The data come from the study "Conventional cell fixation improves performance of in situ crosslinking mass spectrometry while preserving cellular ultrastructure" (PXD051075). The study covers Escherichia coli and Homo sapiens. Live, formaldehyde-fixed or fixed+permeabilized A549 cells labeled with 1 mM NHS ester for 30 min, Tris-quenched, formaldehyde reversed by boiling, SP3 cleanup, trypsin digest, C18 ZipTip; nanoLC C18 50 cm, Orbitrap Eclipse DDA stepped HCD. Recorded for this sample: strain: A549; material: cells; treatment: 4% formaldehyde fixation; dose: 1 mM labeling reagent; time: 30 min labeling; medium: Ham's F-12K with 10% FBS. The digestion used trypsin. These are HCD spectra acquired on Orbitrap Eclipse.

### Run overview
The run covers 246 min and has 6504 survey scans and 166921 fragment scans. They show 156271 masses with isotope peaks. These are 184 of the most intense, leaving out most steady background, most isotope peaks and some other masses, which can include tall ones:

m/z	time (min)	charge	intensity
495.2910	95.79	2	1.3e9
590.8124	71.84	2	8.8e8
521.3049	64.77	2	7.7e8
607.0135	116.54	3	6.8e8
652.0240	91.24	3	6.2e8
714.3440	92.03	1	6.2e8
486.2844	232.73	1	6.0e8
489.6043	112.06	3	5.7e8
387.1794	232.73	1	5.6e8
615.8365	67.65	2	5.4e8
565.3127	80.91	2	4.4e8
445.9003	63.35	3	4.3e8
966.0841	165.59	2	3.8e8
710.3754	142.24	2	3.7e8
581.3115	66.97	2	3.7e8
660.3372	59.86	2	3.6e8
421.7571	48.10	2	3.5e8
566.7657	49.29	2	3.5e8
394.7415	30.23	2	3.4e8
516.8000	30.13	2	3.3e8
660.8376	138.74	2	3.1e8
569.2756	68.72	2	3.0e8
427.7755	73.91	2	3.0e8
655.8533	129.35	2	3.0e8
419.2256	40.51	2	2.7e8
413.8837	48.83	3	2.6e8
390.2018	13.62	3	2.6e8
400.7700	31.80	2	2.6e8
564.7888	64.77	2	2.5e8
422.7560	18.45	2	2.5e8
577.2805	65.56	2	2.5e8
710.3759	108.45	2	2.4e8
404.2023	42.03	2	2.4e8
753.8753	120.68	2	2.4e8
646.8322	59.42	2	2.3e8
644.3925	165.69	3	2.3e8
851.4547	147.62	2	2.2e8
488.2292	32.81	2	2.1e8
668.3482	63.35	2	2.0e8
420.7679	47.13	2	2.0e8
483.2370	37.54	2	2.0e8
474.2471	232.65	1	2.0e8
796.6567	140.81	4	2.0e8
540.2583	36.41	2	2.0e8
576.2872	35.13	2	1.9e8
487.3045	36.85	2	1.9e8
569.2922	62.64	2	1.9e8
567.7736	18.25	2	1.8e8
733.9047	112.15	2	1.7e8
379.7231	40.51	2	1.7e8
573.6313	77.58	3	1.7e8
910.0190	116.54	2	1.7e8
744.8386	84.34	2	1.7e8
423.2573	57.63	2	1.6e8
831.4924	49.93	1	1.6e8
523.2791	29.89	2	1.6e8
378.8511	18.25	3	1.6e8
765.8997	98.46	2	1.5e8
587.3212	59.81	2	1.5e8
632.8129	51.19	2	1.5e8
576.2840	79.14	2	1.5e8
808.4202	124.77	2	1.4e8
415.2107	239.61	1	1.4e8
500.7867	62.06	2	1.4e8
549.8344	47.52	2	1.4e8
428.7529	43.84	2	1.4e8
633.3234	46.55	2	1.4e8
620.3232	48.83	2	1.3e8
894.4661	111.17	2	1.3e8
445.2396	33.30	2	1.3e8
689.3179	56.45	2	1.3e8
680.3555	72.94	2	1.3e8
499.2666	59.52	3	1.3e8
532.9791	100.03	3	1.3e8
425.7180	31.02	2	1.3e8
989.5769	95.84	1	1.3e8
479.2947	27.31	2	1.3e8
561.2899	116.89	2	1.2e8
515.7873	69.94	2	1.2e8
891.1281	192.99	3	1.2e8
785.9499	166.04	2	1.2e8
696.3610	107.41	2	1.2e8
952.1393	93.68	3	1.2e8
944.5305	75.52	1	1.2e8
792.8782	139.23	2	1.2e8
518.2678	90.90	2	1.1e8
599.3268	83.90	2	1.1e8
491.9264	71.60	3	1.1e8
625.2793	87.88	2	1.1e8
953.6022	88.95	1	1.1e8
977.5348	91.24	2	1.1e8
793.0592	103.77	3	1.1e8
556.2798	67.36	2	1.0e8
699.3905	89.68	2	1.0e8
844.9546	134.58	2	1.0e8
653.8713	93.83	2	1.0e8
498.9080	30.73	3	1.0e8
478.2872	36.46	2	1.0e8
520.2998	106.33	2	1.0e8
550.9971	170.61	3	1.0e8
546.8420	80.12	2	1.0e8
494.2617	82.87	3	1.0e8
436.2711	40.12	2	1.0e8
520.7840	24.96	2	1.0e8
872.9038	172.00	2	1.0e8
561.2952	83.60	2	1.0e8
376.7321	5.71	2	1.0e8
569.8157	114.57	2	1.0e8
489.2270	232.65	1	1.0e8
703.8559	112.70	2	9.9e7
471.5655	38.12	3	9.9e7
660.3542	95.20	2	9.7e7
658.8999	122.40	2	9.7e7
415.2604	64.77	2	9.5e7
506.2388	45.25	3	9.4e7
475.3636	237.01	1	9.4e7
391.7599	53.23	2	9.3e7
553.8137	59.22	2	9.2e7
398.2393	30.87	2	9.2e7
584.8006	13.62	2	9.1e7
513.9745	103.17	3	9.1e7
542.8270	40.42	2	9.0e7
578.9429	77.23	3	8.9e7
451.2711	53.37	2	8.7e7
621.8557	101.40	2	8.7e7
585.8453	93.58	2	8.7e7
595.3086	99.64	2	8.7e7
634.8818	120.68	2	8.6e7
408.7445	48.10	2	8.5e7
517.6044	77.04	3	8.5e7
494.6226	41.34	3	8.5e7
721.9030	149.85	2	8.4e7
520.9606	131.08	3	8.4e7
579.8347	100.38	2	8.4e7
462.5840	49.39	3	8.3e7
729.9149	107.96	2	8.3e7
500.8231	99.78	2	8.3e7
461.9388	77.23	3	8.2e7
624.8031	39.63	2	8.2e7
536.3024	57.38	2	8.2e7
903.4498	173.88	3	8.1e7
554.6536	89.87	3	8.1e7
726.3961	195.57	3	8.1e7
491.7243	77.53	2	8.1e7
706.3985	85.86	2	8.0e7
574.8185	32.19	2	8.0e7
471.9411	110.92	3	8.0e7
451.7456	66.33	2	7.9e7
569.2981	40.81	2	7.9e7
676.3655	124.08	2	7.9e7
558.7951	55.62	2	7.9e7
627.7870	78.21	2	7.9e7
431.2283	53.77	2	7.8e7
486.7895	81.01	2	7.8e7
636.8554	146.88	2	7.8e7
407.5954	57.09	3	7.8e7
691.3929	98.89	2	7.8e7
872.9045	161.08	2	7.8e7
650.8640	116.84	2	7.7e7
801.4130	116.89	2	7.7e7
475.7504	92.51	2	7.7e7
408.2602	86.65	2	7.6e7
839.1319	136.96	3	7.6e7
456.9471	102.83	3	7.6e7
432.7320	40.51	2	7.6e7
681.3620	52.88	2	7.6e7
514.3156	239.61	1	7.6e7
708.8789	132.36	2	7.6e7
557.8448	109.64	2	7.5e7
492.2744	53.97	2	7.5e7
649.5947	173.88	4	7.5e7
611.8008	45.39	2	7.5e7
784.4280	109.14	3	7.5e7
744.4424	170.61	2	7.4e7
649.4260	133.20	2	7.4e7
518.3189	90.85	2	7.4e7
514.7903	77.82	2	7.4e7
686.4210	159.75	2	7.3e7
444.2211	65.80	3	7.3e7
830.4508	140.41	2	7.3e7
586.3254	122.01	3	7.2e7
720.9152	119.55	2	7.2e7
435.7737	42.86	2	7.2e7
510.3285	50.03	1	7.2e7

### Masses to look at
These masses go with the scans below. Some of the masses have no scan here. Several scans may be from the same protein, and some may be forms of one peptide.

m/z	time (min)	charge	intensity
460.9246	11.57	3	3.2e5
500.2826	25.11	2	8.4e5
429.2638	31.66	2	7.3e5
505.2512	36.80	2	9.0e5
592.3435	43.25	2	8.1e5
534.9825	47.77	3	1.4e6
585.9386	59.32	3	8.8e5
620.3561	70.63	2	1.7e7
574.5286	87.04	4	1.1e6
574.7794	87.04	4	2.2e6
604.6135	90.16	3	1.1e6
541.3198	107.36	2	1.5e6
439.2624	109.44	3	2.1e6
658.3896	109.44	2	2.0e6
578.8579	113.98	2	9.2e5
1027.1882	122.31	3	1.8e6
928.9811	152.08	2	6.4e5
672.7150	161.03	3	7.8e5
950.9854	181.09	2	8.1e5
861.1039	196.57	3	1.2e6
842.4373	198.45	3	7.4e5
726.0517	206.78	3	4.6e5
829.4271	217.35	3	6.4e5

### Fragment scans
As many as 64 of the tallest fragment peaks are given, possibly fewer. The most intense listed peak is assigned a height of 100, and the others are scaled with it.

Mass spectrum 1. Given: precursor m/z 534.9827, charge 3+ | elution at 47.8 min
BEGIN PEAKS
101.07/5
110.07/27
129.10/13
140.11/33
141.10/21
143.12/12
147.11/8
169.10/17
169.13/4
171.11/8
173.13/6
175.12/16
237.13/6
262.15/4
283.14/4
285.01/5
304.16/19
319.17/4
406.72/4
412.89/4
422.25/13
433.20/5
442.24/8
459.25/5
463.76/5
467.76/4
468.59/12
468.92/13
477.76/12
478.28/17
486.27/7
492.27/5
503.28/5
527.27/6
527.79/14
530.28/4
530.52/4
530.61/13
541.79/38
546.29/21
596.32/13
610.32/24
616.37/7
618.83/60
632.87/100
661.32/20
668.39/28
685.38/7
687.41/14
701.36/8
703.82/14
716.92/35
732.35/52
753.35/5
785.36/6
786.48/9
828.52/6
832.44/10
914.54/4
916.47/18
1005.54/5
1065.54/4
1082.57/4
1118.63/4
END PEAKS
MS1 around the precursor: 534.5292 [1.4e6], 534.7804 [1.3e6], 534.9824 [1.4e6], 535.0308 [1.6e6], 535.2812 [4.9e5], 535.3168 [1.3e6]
Leading candidate: VAPAPARPSGPSK(prop)ALK 0.25
From: Coatomer subunit delta (ARCN1, P48444), if the peptide is right
Labelled peaks: 129.10: y1-H2O, 143.12: a2, 147.11: y1, 171.11: b2, 422.25: y8++, 478.28: y14+++, 610.32: internal-PSGPSK(prop), 632.87: y12++, 668.39: y13++, 716.92: y14++

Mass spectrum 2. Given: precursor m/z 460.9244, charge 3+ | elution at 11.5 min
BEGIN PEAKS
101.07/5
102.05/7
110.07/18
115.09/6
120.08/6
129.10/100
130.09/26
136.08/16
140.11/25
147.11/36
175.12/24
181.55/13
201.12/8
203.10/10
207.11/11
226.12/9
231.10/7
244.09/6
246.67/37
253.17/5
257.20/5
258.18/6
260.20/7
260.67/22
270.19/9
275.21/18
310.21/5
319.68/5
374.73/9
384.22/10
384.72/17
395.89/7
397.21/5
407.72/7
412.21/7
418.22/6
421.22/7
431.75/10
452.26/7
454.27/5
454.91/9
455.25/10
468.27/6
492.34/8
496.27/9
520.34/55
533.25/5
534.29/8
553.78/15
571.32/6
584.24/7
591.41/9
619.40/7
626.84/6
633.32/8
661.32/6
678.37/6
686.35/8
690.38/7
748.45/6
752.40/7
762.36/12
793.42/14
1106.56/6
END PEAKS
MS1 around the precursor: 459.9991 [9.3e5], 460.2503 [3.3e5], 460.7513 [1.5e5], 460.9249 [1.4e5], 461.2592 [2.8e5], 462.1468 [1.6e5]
Leading candidate: IRLHVENEDKK 0.99
From: Coatomer subunit delta (ARCN1, P48444)
Labelled peaks: 102.05: immonium E, 110.07: immonium H, 129.10: y1-H2O, 130.09: y1-NH3, 147.11: y1, 253.17: b2-NH3, 257.20: y2-H2O, 258.18: y2-NH3, 260.67: b4++, 270.19: b2, 275.21: y2, 310.21: b5++, 374.73: b6++, 431.75: b7++, 455.25: parent-NH3+++, 492.34: a4, 496.27: b8++, 520.34: b4, 553.78: b9++, 591.41: a5, 619.40: b5, 633.32: y5, 748.45: b6, 762.36: y6, 1106.56: b9

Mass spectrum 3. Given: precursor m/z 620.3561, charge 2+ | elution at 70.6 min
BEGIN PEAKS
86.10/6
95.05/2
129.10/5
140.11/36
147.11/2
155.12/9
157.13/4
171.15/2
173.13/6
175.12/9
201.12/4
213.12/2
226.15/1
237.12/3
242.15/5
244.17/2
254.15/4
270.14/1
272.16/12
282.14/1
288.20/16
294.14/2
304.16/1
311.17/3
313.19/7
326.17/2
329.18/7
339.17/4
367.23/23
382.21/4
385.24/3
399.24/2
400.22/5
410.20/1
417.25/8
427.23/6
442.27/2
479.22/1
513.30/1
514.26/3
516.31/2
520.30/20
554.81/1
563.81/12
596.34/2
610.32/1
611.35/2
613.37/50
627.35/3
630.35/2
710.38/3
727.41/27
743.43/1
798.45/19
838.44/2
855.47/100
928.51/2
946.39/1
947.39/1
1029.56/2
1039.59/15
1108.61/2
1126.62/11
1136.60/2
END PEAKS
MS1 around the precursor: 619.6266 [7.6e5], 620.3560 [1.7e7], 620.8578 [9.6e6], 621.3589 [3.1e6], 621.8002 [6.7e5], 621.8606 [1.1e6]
Leading candidate: VVVSGTPQPSLR 0.85
From: Striated muscle preferentially expressed protein kinase (SPEG, Q15772)
Labelled peaks: 86.10: immonium L/I, 171.15: a2, 175.12: y1, 288.20: y2, 367.23: b4-H2O, 385.24: b4, 410.20: internal-PQPS, 442.27: b5, 611.35: parent-H2O++, 798.45: y7, 838.44: y8-NH3, 855.47: y8
Probably co-isolated: LPTGQISGPEIK, charge 2, m/z 620.35; its peaks: 147.11: y1, 630.35: y6, 743.43: y7, 928.51: y9, 1029.56: y10

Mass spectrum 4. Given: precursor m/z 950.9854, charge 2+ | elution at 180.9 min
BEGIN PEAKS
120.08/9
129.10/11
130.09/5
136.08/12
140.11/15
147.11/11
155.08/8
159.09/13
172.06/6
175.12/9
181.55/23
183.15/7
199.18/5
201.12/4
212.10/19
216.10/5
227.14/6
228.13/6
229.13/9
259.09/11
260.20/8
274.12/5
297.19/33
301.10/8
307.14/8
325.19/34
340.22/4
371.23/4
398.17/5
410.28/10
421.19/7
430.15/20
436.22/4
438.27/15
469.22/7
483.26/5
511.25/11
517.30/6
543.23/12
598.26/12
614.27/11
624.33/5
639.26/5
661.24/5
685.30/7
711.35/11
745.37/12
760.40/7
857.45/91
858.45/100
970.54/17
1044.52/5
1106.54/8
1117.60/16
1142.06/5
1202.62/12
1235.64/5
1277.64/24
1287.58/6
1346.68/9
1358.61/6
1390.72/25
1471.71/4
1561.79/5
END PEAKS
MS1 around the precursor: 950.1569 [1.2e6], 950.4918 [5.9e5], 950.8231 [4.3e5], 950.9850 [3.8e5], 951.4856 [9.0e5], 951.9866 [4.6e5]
Leading candidate: GEPGGILC(cam)FLPGWQEIK 0.99
From: ATP-dependent RNA helicase DHX30 (DHX30, Q7L2E3)
Labelled peaks: 120.08: immonium F, 129.10: y1-H2O, 130.09: y1-NH3, 147.11: y1, 159.09: immonium W, 212.10: internal-PGG, 228.13: internal-GGI, 260.20: y2, 325.19: internal-PGGI, 371.23: y3-H2O, 398.17: b5, 421.19: internal-LC(cam)F, 438.27: internal-PGGIL, 469.22: internal-PGWQ, 483.26: a6, 511.25: b6, 517.30: y4, 598.26: internal-PGWQE, 624.33: b7, 711.35: internal-PGWQEI, 760.40: y6, 857.45: y7, 858.45: y7 M+1, 970.54: y8, 1044.52: b10, 1117.60: y9, 1277.64: y10, 1390.72: y11

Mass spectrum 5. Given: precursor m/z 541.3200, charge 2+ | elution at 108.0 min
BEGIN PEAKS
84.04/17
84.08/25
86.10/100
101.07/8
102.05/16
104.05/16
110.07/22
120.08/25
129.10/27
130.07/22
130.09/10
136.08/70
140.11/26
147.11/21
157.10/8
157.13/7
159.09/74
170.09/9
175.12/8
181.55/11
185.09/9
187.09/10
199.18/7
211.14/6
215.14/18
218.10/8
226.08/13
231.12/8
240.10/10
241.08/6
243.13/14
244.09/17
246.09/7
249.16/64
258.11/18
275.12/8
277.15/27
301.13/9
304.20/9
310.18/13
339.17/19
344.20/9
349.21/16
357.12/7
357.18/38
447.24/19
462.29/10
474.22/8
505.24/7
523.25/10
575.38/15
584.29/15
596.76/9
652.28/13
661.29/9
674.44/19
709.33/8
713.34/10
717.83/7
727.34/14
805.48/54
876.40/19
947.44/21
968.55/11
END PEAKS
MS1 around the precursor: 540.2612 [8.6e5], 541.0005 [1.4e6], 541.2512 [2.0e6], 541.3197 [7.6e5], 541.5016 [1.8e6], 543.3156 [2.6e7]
Leading candidate: LYMVLITTK 0.99
From: Coatomer subunit delta (ARCN1, P48444)
Labelled peaks: 84.08: immonium K-NH3, 86.10: immonium L/I, 104.05: immonium M, 129.10: y1-H2O, 130.09: y1-NH3, 136.08: immonium Y, 147.11: y1, 249.16: a2, 277.15: b2, 344.20: internal-MVL, 349.21: y3, 462.29: y4, 575.38: y5, 674.44: y6, 805.48: y7, 968.55: y8
Probably co-isolated: QEVPSWLENMAYEHHYK, charge 4, m/z 541.00; its peaks: 258.11: b2, 310.18: y2, 357.18: b3, 447.24: y3, 584.29: y4, 713.34: y5, 727.34: b6, 876.40: y6, 947.44: y7

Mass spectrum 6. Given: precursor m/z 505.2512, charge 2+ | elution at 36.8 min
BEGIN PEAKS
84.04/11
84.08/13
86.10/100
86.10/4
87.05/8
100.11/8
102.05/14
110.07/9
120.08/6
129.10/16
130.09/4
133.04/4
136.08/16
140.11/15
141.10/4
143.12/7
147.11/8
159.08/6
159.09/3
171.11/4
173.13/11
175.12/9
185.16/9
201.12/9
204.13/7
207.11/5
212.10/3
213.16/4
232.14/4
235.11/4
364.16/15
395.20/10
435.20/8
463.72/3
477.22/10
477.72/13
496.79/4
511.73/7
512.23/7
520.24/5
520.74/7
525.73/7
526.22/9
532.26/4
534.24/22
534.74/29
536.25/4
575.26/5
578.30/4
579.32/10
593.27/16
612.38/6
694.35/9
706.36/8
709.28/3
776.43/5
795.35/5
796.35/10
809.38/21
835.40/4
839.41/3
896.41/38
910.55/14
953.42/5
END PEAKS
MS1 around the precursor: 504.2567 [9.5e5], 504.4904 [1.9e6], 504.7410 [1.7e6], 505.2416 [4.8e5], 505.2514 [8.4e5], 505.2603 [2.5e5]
Leading candidate: ISDDK(prop)YGR 0.90
From: Coatomer subunit delta (ARCN1, P48444)
Labelled peaks: 86.10: immonium L/I, 136.08: immonium Y, 173.13: a2, 175.12: y1, 201.12: b2, 232.14: y2, 395.20: y3, 520.24: internal-DK(prop)YG, 579.32: y4, 694.35: y5, 809.38: y6, 896.41: y7

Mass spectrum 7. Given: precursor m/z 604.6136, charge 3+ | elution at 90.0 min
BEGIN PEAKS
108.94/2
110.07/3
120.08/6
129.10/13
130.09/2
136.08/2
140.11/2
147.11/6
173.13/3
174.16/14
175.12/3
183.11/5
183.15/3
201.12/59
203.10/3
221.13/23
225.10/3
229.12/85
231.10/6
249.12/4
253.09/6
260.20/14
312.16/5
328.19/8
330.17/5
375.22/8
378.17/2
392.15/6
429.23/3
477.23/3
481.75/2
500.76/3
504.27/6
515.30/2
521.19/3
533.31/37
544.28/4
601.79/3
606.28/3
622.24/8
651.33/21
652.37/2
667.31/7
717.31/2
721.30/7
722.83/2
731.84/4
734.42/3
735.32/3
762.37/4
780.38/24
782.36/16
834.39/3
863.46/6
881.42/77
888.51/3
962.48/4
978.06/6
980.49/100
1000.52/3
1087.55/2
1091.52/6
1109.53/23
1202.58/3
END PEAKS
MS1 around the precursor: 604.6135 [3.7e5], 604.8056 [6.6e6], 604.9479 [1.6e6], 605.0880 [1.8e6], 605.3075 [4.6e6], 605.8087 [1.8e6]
Leading candidate: TFTEMDSHEEK(prop)VFR 0.35
From: Coatomer subunit delta (ARCN1, P48444), if the peptide is right
Labelled peaks: 110.07: immonium H, 120.08: immonium F, 175.12: y1, 221.13: a2, 249.12: b2, 500.76: y7++, 544.28: y8++, 601.79: y9++, 667.31: y10++, 722.83: y11-H2O++, 731.84: y11++, 734.42: y5, 782.36: y12++, 863.46: y6, 1000.52: y7, 1087.55: y8, 1202.58: y9

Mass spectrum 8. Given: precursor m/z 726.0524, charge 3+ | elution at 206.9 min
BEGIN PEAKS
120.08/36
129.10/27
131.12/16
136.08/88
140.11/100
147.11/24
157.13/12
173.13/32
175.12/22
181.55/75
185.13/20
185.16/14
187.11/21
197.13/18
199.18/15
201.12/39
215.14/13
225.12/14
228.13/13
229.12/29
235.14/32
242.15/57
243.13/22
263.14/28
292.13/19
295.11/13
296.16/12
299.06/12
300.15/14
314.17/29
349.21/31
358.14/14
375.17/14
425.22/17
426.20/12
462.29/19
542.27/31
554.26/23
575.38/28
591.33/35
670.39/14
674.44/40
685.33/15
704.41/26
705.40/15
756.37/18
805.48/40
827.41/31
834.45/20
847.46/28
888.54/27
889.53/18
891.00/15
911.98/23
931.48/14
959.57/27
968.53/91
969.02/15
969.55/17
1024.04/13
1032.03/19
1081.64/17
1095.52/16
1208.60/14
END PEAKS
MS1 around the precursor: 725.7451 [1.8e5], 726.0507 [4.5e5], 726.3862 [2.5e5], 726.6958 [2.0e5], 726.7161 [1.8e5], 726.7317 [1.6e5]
Relative to scan 5, this peptide measures about 1094.51 Da heavier. The peaks in common include scan 5's y1, y3, y4, y5, y6 and y7.
Leading candidate: YVYQPMEK(prop)LYMVLITTK 0.90
From: Coatomer subunit delta (ARCN1, P48444)
Labelled peaks: 129.10: y1-H2O, 136.08: immonium Y, 147.11: y1, 235.14: a2, 263.14: b2, 349.21: y3, 358.14: internal-PME, 426.20: b3, 462.29: y4, 542.27: internal-PMEK(prop), 554.26: b4, 575.38: y5, 674.44: y6, 805.48: y7, 1081.64: y9, 1095.52: b8, 1208.60: b9

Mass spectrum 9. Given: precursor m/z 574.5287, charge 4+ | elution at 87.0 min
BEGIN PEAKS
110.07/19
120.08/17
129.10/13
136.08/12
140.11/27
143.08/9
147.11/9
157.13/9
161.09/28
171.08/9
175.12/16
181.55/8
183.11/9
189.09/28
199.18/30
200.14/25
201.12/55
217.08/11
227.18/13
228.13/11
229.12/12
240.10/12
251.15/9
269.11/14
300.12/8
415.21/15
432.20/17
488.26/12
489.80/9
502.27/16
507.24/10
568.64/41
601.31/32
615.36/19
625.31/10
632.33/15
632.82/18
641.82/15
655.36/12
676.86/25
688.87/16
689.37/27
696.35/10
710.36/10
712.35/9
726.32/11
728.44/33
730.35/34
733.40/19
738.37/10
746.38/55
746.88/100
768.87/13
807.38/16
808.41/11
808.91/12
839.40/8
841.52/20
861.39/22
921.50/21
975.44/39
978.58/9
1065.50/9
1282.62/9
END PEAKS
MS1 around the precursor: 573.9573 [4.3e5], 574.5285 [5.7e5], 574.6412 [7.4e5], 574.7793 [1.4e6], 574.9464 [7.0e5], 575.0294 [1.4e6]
Leading candidate: TSEATK(prop)MHAPPINMESVHMK 0.35
From: Coatomer subunit delta (ARCN1, P48444), if the peptide is right
Labelled peaks: 110.07: immonium H, 129.10: y1-H2O, 147.11: y1, 161.09: a2, 171.08: b2-H2O, 189.09: b2, 300.12: b3-H2O, 415.21: y3, 507.24: b9++, 601.31: y5, 641.82: y11++, 712.35: y6-H2O, 730.35: y6, 861.39: y7, 975.44: y8, 1282.62: y11

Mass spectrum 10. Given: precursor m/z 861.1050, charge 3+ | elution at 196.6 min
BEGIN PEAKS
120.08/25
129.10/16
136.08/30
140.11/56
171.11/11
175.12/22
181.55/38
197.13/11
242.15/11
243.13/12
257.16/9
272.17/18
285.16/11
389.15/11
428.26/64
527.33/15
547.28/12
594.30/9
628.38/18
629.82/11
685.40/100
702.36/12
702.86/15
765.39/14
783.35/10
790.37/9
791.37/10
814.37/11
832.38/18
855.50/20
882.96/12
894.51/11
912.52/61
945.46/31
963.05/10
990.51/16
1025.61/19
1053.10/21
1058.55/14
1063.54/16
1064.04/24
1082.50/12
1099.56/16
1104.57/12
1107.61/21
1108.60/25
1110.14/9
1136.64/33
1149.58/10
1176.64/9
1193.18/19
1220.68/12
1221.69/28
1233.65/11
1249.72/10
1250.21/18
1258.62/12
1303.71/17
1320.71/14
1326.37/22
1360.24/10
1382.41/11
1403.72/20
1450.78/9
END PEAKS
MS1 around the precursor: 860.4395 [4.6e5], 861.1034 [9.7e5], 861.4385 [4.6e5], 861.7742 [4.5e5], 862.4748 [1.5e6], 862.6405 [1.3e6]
Leading candidate: DK(cam)GLSPPNLSASVQEELGHQYVR 0.25; DKGLSPPNLSASVQEE(cam)LGHQYVR 0.05; DKGLSPPNLSASVQEELGH(cam)QYVR 0.05
The site of the modification is ambiguous.
From: Striated muscle preferentially expressed protein kinase (SPEG, Q15772), if the peptide is right
Labelled peaks, assuming the first: 136.08: immonium Y, 175.12: y1, 257.16: y2-NH3, 629.82: y10++, 702.36: y5, 1064.04: b20-H2O++, 1233.65: y22++, 1258.62: y10

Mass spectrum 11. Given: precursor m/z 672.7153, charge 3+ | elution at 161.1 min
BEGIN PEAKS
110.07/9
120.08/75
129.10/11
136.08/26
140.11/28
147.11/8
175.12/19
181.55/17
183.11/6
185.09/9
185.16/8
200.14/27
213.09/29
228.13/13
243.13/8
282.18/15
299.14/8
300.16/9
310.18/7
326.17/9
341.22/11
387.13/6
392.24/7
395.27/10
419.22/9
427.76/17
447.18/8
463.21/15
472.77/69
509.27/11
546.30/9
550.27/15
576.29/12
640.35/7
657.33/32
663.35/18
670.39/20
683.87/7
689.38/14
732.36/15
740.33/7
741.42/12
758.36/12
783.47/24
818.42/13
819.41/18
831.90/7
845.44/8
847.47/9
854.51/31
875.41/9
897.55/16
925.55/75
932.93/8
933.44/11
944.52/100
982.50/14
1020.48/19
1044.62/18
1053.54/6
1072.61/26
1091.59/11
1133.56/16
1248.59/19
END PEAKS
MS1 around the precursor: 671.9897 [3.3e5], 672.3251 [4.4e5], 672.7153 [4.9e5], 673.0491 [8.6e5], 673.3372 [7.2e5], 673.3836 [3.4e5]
Leading candidate: TRIEGLLAAFPK(prop)LMNTGK 0.90
From: Coatomer subunit delta (ARCN1, P48444)
Labelled peaks: 120.08: immonium F, 129.10: y1-H2O, 147.11: y1, 243.13: internal-IE, 282.18: internal-PK(prop), 300.16: internal-IEG, 392.24: b7++, 395.27: internal-PK(prop)L, 419.22: y4, 427.76: b8++, 472.77: y8++, 546.30: y9++, 550.27: y5, 663.35: y6, 670.39: b6, 783.47: b7, 847.47: y7, 854.51: b8, 897.55: a9, 925.55: b9, 944.52: y8, 1044.62: a10, 1072.61: b10, 1091.59: y9

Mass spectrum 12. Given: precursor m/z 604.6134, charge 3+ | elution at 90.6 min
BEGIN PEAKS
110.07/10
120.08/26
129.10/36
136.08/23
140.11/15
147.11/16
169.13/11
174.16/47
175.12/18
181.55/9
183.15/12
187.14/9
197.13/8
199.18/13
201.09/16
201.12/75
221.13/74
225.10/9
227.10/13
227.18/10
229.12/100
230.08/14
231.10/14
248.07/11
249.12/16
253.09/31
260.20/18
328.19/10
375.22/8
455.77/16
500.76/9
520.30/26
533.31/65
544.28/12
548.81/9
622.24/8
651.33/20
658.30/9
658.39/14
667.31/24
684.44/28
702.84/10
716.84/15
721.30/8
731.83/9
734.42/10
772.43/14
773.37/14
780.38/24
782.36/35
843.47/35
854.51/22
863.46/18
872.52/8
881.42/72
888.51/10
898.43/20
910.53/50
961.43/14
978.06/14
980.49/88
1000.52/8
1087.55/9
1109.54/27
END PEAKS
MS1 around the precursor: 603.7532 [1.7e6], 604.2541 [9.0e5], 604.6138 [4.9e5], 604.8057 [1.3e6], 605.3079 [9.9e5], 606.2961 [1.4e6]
Leading candidate: TFTEMDSHEEK(prop)VFR 0.65
From: Coatomer subunit delta (ARCN1, P48444), if the peptide is right
Labelled peaks: 110.07: immonium H, 120.08: immonium F, 175.12: y1, 221.13: a2, 249.12: b2, 500.76: y7++, 544.28: y8++, 667.31: y10++, 731.83: y11++, 734.42: y5, 782.36: y12++, 863.46: y6, 1000.52: y7, 1087.55: y8

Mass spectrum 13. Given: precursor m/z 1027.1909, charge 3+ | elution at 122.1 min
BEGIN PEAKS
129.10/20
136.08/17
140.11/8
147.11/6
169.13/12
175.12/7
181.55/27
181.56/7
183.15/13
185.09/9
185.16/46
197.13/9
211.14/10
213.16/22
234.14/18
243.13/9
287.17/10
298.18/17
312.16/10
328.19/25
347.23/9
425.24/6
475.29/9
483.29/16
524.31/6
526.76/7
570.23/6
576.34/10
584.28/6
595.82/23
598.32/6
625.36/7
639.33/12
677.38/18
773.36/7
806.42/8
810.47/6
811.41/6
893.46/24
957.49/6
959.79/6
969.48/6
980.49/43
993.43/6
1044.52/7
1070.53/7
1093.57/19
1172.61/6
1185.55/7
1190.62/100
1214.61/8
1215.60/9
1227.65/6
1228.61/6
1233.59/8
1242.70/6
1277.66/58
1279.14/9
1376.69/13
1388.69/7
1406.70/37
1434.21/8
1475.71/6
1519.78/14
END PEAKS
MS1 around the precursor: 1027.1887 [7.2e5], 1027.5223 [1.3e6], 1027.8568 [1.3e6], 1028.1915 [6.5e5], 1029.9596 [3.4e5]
Leading candidate: VIDPVTGKPC(cam)AGTTYLESPLSSETTQLSK 0.99
From: Small ribosomal subunit protein uS17m (MRPS17, Q9Y2R5)
Labelled peaks: 129.10: y1-H2O, 136.08: immonium Y, 147.11: y1, 169.13: internal-PV-CO, 183.15: internal-PL-CO, 185.09: internal-SP, 185.16: a2, 197.13: internal-PV, 211.14: internal-PL, 213.16: b2, 234.14: y2, 243.13: internal-LE, 287.17: internal-TGK, 298.18: internal-PVT, 312.16: internal-DPV, 328.19: b3, 347.23: y3, 425.24: b4, 475.29: y4, 483.29: internal-PVTGK, 524.31: b5, 576.34: y5, 595.82: y11++, 625.36: b6, 639.33: y12++, 677.38: y6, 806.42: y7, 810.47: b8, 893.46: y8, 980.49: y9, 1093.57: y10, 1172.61: y11-H2O, 1190.62: y11, 1277.66: y12, 1376.69: y26++, 1388.69: y13-H2O, 1406.70: y13, 1434.21: y27++, 1519.78: y14

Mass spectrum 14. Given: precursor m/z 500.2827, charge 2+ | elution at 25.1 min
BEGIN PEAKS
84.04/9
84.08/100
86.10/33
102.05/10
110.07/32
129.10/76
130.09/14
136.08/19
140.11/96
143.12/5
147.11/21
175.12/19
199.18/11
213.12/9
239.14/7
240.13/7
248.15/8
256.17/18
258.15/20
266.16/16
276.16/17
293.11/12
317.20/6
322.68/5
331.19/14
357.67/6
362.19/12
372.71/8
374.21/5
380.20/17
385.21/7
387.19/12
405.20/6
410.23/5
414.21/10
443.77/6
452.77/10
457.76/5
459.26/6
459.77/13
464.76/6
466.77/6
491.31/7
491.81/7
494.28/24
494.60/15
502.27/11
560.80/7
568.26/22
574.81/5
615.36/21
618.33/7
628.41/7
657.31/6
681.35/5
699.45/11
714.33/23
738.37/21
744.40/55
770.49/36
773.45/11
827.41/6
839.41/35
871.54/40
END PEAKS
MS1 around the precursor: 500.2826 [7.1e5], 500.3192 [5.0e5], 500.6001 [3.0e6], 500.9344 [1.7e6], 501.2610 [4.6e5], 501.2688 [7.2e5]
Leading candidate: AK(prop)ELQQAR 0.90
From: Coatomer subunit delta (ARCN1, P48444)
Labelled peaks: 84.04: immonium E-H2O, 86.10: immonium L/I, 102.05: immonium E, 175.12: y1, 239.14: b2-NH3, 256.17: b2, 374.21: y3, 385.21: b3, 464.76: y7++, 502.27: y4, 615.36: y5, 744.40: y6

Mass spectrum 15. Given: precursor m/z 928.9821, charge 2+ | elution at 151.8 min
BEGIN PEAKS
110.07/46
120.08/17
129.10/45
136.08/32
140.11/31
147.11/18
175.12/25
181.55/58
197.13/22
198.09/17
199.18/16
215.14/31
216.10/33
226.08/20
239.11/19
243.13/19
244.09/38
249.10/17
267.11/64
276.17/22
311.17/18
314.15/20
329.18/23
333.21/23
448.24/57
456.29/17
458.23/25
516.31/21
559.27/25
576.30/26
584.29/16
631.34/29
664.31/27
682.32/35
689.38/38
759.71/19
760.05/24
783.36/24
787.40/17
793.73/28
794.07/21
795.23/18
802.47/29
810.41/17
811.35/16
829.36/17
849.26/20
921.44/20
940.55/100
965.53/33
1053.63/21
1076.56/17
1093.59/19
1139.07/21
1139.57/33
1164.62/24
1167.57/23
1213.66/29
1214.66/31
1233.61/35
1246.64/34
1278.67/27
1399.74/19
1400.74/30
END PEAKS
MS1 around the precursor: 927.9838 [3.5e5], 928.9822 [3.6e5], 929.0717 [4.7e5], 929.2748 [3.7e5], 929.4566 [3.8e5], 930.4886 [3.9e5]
Leading candidate: NTLEWC(cam)LPVIDAK(prop)NK 0.85
From: Coatomer subunit delta (ARCN1, P48444)
Labelled peaks: 129.10: y1-H2O, 147.11: y1, 198.09: b2-H2O, 216.10: b2, 311.17: b3-H2O, 329.18: b3, 458.23: b4, 516.31: y4, 631.34: y5, 940.55: y8, 1053.63: y9, 1213.66: y10, 1214.66: y10 M+1, 1399.74: y11, 1400.74: y11 M+1

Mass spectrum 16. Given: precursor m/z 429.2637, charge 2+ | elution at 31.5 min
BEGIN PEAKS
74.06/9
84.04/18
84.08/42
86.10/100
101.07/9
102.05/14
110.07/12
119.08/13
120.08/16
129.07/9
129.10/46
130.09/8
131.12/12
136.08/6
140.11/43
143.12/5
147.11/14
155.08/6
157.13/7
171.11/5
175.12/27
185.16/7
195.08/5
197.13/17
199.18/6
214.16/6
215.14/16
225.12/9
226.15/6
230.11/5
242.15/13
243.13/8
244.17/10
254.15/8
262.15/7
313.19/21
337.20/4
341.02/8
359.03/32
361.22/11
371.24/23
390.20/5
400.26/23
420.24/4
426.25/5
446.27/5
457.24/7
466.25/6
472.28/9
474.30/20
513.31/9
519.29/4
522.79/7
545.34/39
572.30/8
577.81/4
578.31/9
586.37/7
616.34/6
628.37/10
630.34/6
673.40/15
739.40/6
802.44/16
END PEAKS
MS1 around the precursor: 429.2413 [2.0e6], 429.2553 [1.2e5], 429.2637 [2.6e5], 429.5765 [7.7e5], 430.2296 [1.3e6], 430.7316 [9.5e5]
Leading candidate: AGK(prop)AIVSR 0.90
From: Coatomer subunit delta (ARCN1, P48444)
Labelled peaks: 86.10: immonium L/I, 101.07: a2, 129.07: b2, 175.12: y1, 262.15: y2, 313.19: b3, 361.22: y3, 474.30: y4, 545.34: y5

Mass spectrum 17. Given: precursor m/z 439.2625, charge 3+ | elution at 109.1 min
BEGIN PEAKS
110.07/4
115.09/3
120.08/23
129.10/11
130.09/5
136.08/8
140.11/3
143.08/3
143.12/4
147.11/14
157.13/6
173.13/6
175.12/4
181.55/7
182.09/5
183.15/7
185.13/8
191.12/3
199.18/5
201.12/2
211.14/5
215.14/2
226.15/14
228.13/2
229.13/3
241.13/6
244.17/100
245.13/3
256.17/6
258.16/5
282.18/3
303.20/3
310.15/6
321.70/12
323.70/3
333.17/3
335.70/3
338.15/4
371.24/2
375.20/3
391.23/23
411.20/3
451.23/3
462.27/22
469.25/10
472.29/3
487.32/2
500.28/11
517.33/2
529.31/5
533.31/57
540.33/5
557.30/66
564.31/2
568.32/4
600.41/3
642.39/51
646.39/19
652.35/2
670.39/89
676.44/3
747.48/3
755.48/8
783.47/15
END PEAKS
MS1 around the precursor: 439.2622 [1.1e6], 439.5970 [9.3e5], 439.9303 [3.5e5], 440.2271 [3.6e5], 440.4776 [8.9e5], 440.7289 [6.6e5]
Compared with scan 11, this peptide measures about 700.36 Da lighter. Shared peaks include that scan's b6, b7 and y1. Shifted by that mass: scan 11's y8 to 244.17 (y2 here), y9 to 391.23 (y3 here).
Leading candidate: TRIEGLLAAFPK 0.99
From: Coatomer subunit delta (ARCN1, P48444)
Labelled peaks: 115.09: internal-AA-CO, 120.08: immonium F, 129.10: y1-H2O, 130.09: y1-NH3, 143.08: internal-AA, 147.11: y1, 157.13: internal-LA-CO, 185.13: internal-LA, 226.15: y2-H2O, 241.13: b2-NH3, 244.17: y2, 245.13: internal-FP, 256.17: internal-LAA, 258.16: b2, 323.70: y6++, 335.70: b6++, 371.24: b3, 391.23: y3, 462.27: y4, 472.29: a4, 500.28: b4, 529.31: a5, 533.31: y5, 557.30: b5, 642.39: a6, 646.39: y6, 670.39: b6, 755.48: a7, 783.47: b7

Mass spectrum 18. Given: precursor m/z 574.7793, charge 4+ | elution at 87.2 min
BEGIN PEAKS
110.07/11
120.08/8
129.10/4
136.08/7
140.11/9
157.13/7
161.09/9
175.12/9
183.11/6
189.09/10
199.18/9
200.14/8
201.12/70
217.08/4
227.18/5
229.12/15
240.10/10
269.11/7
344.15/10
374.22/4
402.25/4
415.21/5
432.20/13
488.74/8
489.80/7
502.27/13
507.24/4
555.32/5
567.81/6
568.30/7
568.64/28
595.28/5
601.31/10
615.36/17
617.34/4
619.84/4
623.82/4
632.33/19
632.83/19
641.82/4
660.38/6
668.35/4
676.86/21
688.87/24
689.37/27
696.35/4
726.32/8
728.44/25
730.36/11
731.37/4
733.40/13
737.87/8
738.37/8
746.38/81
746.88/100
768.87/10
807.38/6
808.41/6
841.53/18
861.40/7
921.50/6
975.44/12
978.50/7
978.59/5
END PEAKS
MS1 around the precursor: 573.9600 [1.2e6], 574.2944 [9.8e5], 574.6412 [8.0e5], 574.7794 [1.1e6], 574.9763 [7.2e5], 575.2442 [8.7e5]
Leading candidate: TSEATK(prop)MHAPPINMESVHMK selected as M+1 0.40
From: Coatomer subunit delta (ARCN1, P48444), if the peptide is right
Labelled peaks: 110.07: immonium H, 129.10: y1-H2O, 161.09: a2, 189.09: b2, 415.21: y3, 507.24: b9++, 595.28: b11-H2O++, 601.31: y5, 641.82: y11++, 730.36: y6, 861.40: y7, 975.44: y8

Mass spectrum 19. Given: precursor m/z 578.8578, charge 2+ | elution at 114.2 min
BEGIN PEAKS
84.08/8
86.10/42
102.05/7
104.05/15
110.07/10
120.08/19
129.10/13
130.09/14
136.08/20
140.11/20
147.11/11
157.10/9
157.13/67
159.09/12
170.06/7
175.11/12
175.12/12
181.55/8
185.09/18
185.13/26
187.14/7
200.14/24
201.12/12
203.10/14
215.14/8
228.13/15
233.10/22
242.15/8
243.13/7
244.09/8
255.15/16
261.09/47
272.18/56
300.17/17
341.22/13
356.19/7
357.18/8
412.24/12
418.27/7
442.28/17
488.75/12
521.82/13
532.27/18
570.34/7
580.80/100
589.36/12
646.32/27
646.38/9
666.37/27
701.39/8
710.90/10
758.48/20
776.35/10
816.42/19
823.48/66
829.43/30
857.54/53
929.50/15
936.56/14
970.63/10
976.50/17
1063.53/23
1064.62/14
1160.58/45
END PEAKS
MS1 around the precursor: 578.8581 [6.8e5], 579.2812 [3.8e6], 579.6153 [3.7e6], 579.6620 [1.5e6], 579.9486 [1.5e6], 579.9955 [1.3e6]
Leading candidate: WIVGK(prop)VIGTK 0.75
From: Small ribosomal subunit protein uS17m (MRPS17, Q9Y2R5), if the peptide is right
Labelled peaks: 84.08: immonium K-NH3, 86.10: immonium L/I, 129.10: y1-H2O, 130.09: y1-NH3, 147.11: y1, 159.09: immonium W, 272.18: a2, 300.17: b2, 418.27: y4, 570.34: parent-NH3++, 758.48: y7, 857.54: y8, 970.63: y9

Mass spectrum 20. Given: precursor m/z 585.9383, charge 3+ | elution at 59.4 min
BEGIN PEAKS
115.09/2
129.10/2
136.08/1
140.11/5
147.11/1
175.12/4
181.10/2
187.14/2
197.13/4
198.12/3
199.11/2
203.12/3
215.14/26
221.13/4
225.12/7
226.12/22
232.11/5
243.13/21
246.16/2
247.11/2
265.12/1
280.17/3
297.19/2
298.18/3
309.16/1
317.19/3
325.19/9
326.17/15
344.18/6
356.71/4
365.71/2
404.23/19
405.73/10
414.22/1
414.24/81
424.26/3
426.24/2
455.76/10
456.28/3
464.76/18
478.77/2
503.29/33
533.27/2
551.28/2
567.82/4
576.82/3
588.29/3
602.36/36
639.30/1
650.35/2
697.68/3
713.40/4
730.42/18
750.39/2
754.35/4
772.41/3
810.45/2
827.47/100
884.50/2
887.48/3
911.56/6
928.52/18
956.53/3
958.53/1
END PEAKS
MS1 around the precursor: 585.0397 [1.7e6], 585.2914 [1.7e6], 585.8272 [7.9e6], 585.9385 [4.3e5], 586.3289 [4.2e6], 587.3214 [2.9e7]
Leading candidate: TFTEMDSHEEKVFR 0.90
From: Coatomer subunit delta (ARCN1, P48444)
Labelled peaks: 175.12: y1, 221.13: a2, 404.23: y6++, 639.30: y10++, 754.35: y12++
Probably co-isolated: ELTPQVVSAAR, charge 2, m/z 585.83; its peaks: 243.13: b2, 246.16: y2, 317.19: y3, 344.18: b3, 503.29: y5, 602.36: y6, 730.42: y7, 827.47: y8, 928.52: y9

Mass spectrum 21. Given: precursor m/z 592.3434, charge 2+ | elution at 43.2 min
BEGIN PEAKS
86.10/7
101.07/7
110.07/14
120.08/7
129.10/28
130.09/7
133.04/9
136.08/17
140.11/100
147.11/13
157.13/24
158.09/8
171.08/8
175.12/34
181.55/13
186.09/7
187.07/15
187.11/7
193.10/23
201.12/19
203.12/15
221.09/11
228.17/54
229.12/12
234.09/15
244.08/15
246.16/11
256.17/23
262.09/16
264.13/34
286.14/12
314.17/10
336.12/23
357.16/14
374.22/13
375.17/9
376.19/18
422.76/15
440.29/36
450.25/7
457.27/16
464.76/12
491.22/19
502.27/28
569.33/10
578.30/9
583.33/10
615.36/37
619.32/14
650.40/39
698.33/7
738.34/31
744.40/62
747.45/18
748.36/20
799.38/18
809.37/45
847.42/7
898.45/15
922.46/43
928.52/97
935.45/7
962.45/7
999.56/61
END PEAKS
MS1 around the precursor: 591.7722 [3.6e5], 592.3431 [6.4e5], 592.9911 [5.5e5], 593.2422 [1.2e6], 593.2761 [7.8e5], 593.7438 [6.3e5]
Relative to scan 14, this peptide measures about 184.12 Da heavier. Shared peaks include that scan's y1, y3, y4, y5, y6 and y7++. Shifted by that mass: scan 14's b2 to 440.29 (b3 here), b3 to 569.33 (b4 here).
Leading candidate: K(prop)AK(prop)ELQQAR 0.85
From: Coatomer subunit delta (ARCN1, P48444)
Labelled peaks: 86.10: immonium L/I, 101.07: immonium Q, 157.13: a1, 158.09: y1-NH3, 175.12: y1, 228.17: a2, 246.16: y2, 256.17: b2, 374.22: y3, 440.29: b3, 464.76: y7++, 502.27: y4, 569.33: b4, 583.33: parent-H2O++, 615.36: y5, 744.40: y6, 928.52: y7, 999.56: y8

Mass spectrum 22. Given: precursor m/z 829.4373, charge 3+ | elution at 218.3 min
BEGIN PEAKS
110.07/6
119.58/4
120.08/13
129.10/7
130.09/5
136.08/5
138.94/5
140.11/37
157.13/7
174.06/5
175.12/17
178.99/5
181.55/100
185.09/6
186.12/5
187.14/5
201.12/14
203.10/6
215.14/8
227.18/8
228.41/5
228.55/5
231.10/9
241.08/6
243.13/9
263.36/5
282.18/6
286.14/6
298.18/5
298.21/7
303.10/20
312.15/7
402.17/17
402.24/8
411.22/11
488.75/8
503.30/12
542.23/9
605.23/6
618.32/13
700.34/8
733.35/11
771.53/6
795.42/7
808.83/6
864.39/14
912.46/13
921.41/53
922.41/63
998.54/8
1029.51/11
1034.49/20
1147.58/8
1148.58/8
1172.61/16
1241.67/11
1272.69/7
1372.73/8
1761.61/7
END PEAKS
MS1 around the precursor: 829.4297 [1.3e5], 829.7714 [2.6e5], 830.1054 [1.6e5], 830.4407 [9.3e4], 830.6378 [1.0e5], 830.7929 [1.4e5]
Leading candidate: TLSNMGILPALEVILGMDDTQVR 0.99
From: Serine/threonine-protein phosphatase 4 regulatory subunit 3A (PPP4R3A, Q6IN85)
Labelled peaks: 175.12: y1, 187.14: a2, 215.14: b2, 282.18: internal-LPA, 402.24: y3, 411.22: internal-PALE, 503.30: y4, 618.32: y5, 700.34: b7-NH3, 733.35: y6, 864.39: y7, 921.41: y8, 998.54: b10, 1034.49: y9, 1147.58: y10, 1148.58: y10 M+1

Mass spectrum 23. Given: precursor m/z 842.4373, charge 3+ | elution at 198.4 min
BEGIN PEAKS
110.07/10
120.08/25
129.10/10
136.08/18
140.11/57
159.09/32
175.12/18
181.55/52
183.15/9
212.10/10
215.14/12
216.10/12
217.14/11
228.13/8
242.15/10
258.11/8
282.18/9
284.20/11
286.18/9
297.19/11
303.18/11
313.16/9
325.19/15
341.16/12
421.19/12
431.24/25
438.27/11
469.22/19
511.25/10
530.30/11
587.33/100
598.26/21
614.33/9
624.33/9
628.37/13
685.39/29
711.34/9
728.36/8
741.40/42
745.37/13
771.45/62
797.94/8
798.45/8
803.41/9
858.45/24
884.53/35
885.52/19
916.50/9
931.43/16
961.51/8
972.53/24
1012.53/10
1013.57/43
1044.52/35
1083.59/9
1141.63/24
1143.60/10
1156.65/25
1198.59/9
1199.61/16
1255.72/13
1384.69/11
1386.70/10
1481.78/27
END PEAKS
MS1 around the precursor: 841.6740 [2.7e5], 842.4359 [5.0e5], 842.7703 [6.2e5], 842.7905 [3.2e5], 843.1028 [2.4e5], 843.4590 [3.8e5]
Relative to scan 4, this peptide measures about 624.33 Da heavier. Shared peaks include that scan's b6, b7 and b10. Moved by the same mass: that scan's y1 to 771.45 (y6 here), y2 to 884.53 (y7 here), y4 to 1141.63 (y9 here), y7 to 1481.78 (y12 here).
Leading candidate: GEPGGILC(cam)FLPGWQEIK(prop)GVQQR 0.90
From: ATP-dependent RNA helicase DHX30 (DHX30, Q7L2E3)
Labelled peaks: 120.08: immonium F, 159.09: immonium W, 175.12: y1, 212.10: internal-PGG, 228.13: internal-VQ, 242.15: internal-K(prop)G, 258.11: internal-QE, 284.20: internal-GIL, 303.18: y2, 325.19: internal-PGGI, 341.16: internal-PGW, 421.19: internal-LC(cam)F, 431.24: y3, 438.27: internal-PGGIL, 469.22: internal-PGWQ, 511.25: b6, 530.30: y4, 587.33: y5, 598.26: internal-PGWQE, 624.33: b7, 711.34: internal-PGWQEI, 741.40: y12++, 771.45: y6, 797.94: y13++, 884.53: y7, 931.43: b9, 1013.57: y8, 1044.52: b10, 1141.63: y9, 1198.59: b12, 1481.78: y12

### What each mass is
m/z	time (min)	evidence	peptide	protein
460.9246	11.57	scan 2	IRLHVENEDKK	ARCN1
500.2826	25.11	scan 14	AK(prop)ELQQAR	ARCN1
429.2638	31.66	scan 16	AGK(prop)AIVSR	ARCN1
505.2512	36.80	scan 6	ISDDK(prop)YGR	ARCN1
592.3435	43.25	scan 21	K(prop)AK(prop)ELQQAR	ARCN1
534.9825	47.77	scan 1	VAPAPARPSGPSK(prop)ALK (only a guess)	ARCN1, if the peptide is right
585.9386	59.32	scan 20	TFTEMDSHEEKVFR	ARCN1
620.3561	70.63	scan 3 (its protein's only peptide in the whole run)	VVVSGTPQPSLR	SPEG (rests on one peptide)
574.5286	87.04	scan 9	TSEATK(prop)MHAPPINMESVHMK (only a guess)	ARCN1, if the peptide is right
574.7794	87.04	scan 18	TSEATK(prop)MHAPPINMESVHMK selected as M+1 (only a guess)	ARCN1, if the peptide is right
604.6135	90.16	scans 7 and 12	TFTEMDSHEEK(prop)VFR (uncertain)	ARCN1, if the peptide is right
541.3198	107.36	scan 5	LYMVLITTK	ARCN1
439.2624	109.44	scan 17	TRIEGLLAAFPK	ARCN1
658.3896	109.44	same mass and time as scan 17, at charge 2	TRIEGLLAAFPK	ARCN1
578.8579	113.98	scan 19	WIVGK(prop)VIGTK (uncertain)	MRPS17, if the peptide is right
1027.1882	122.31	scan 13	VIDPVTGKPC(cam)AGTTYLESPLSSETTQLSK	MRPS17
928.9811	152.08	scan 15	NTLEWC(cam)LPVIDAK(prop)NK	ARCN1
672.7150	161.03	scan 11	TRIEGLLAAFPK(prop)LMNTGK	ARCN1
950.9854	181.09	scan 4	GEPGGILC(cam)FLPGWQEIK	DHX30
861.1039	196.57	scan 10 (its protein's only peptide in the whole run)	DK(cam)GLSPPNLSASVQEELGHQYVR (only a guess)	SPEG, if the peptide is right (rests on one peptide)
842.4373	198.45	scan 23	GEPGGILC(cam)FLPGWQEIK(prop)GVQQR	DHX30
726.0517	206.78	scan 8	YVYQPMEK(prop)LYMVLITTK	ARCN1
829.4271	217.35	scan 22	TLSNMGILPALEVILGMDDTQVR	PPP4R3A

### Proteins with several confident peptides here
- Scans 2, 5, 6, 8, 11, 14, 15, 16, 17, 20 and 21: 11 peptides of Coatomer subunit delta (ARCN1, P48444). These scans cover residues 12-19, 27-44, 56-72, 132-145, 162-170, 305-323 and 436-450 of its 511 residues. Scans 1, 7, 9, 12 and 18 may belong here too.
- Scans 4 and 23: 2 peptides of ATP-dependent RNA helicase DHX30 (DHX30, Q7L2E3). These scans cover residues 666-687 of its 1194 residues.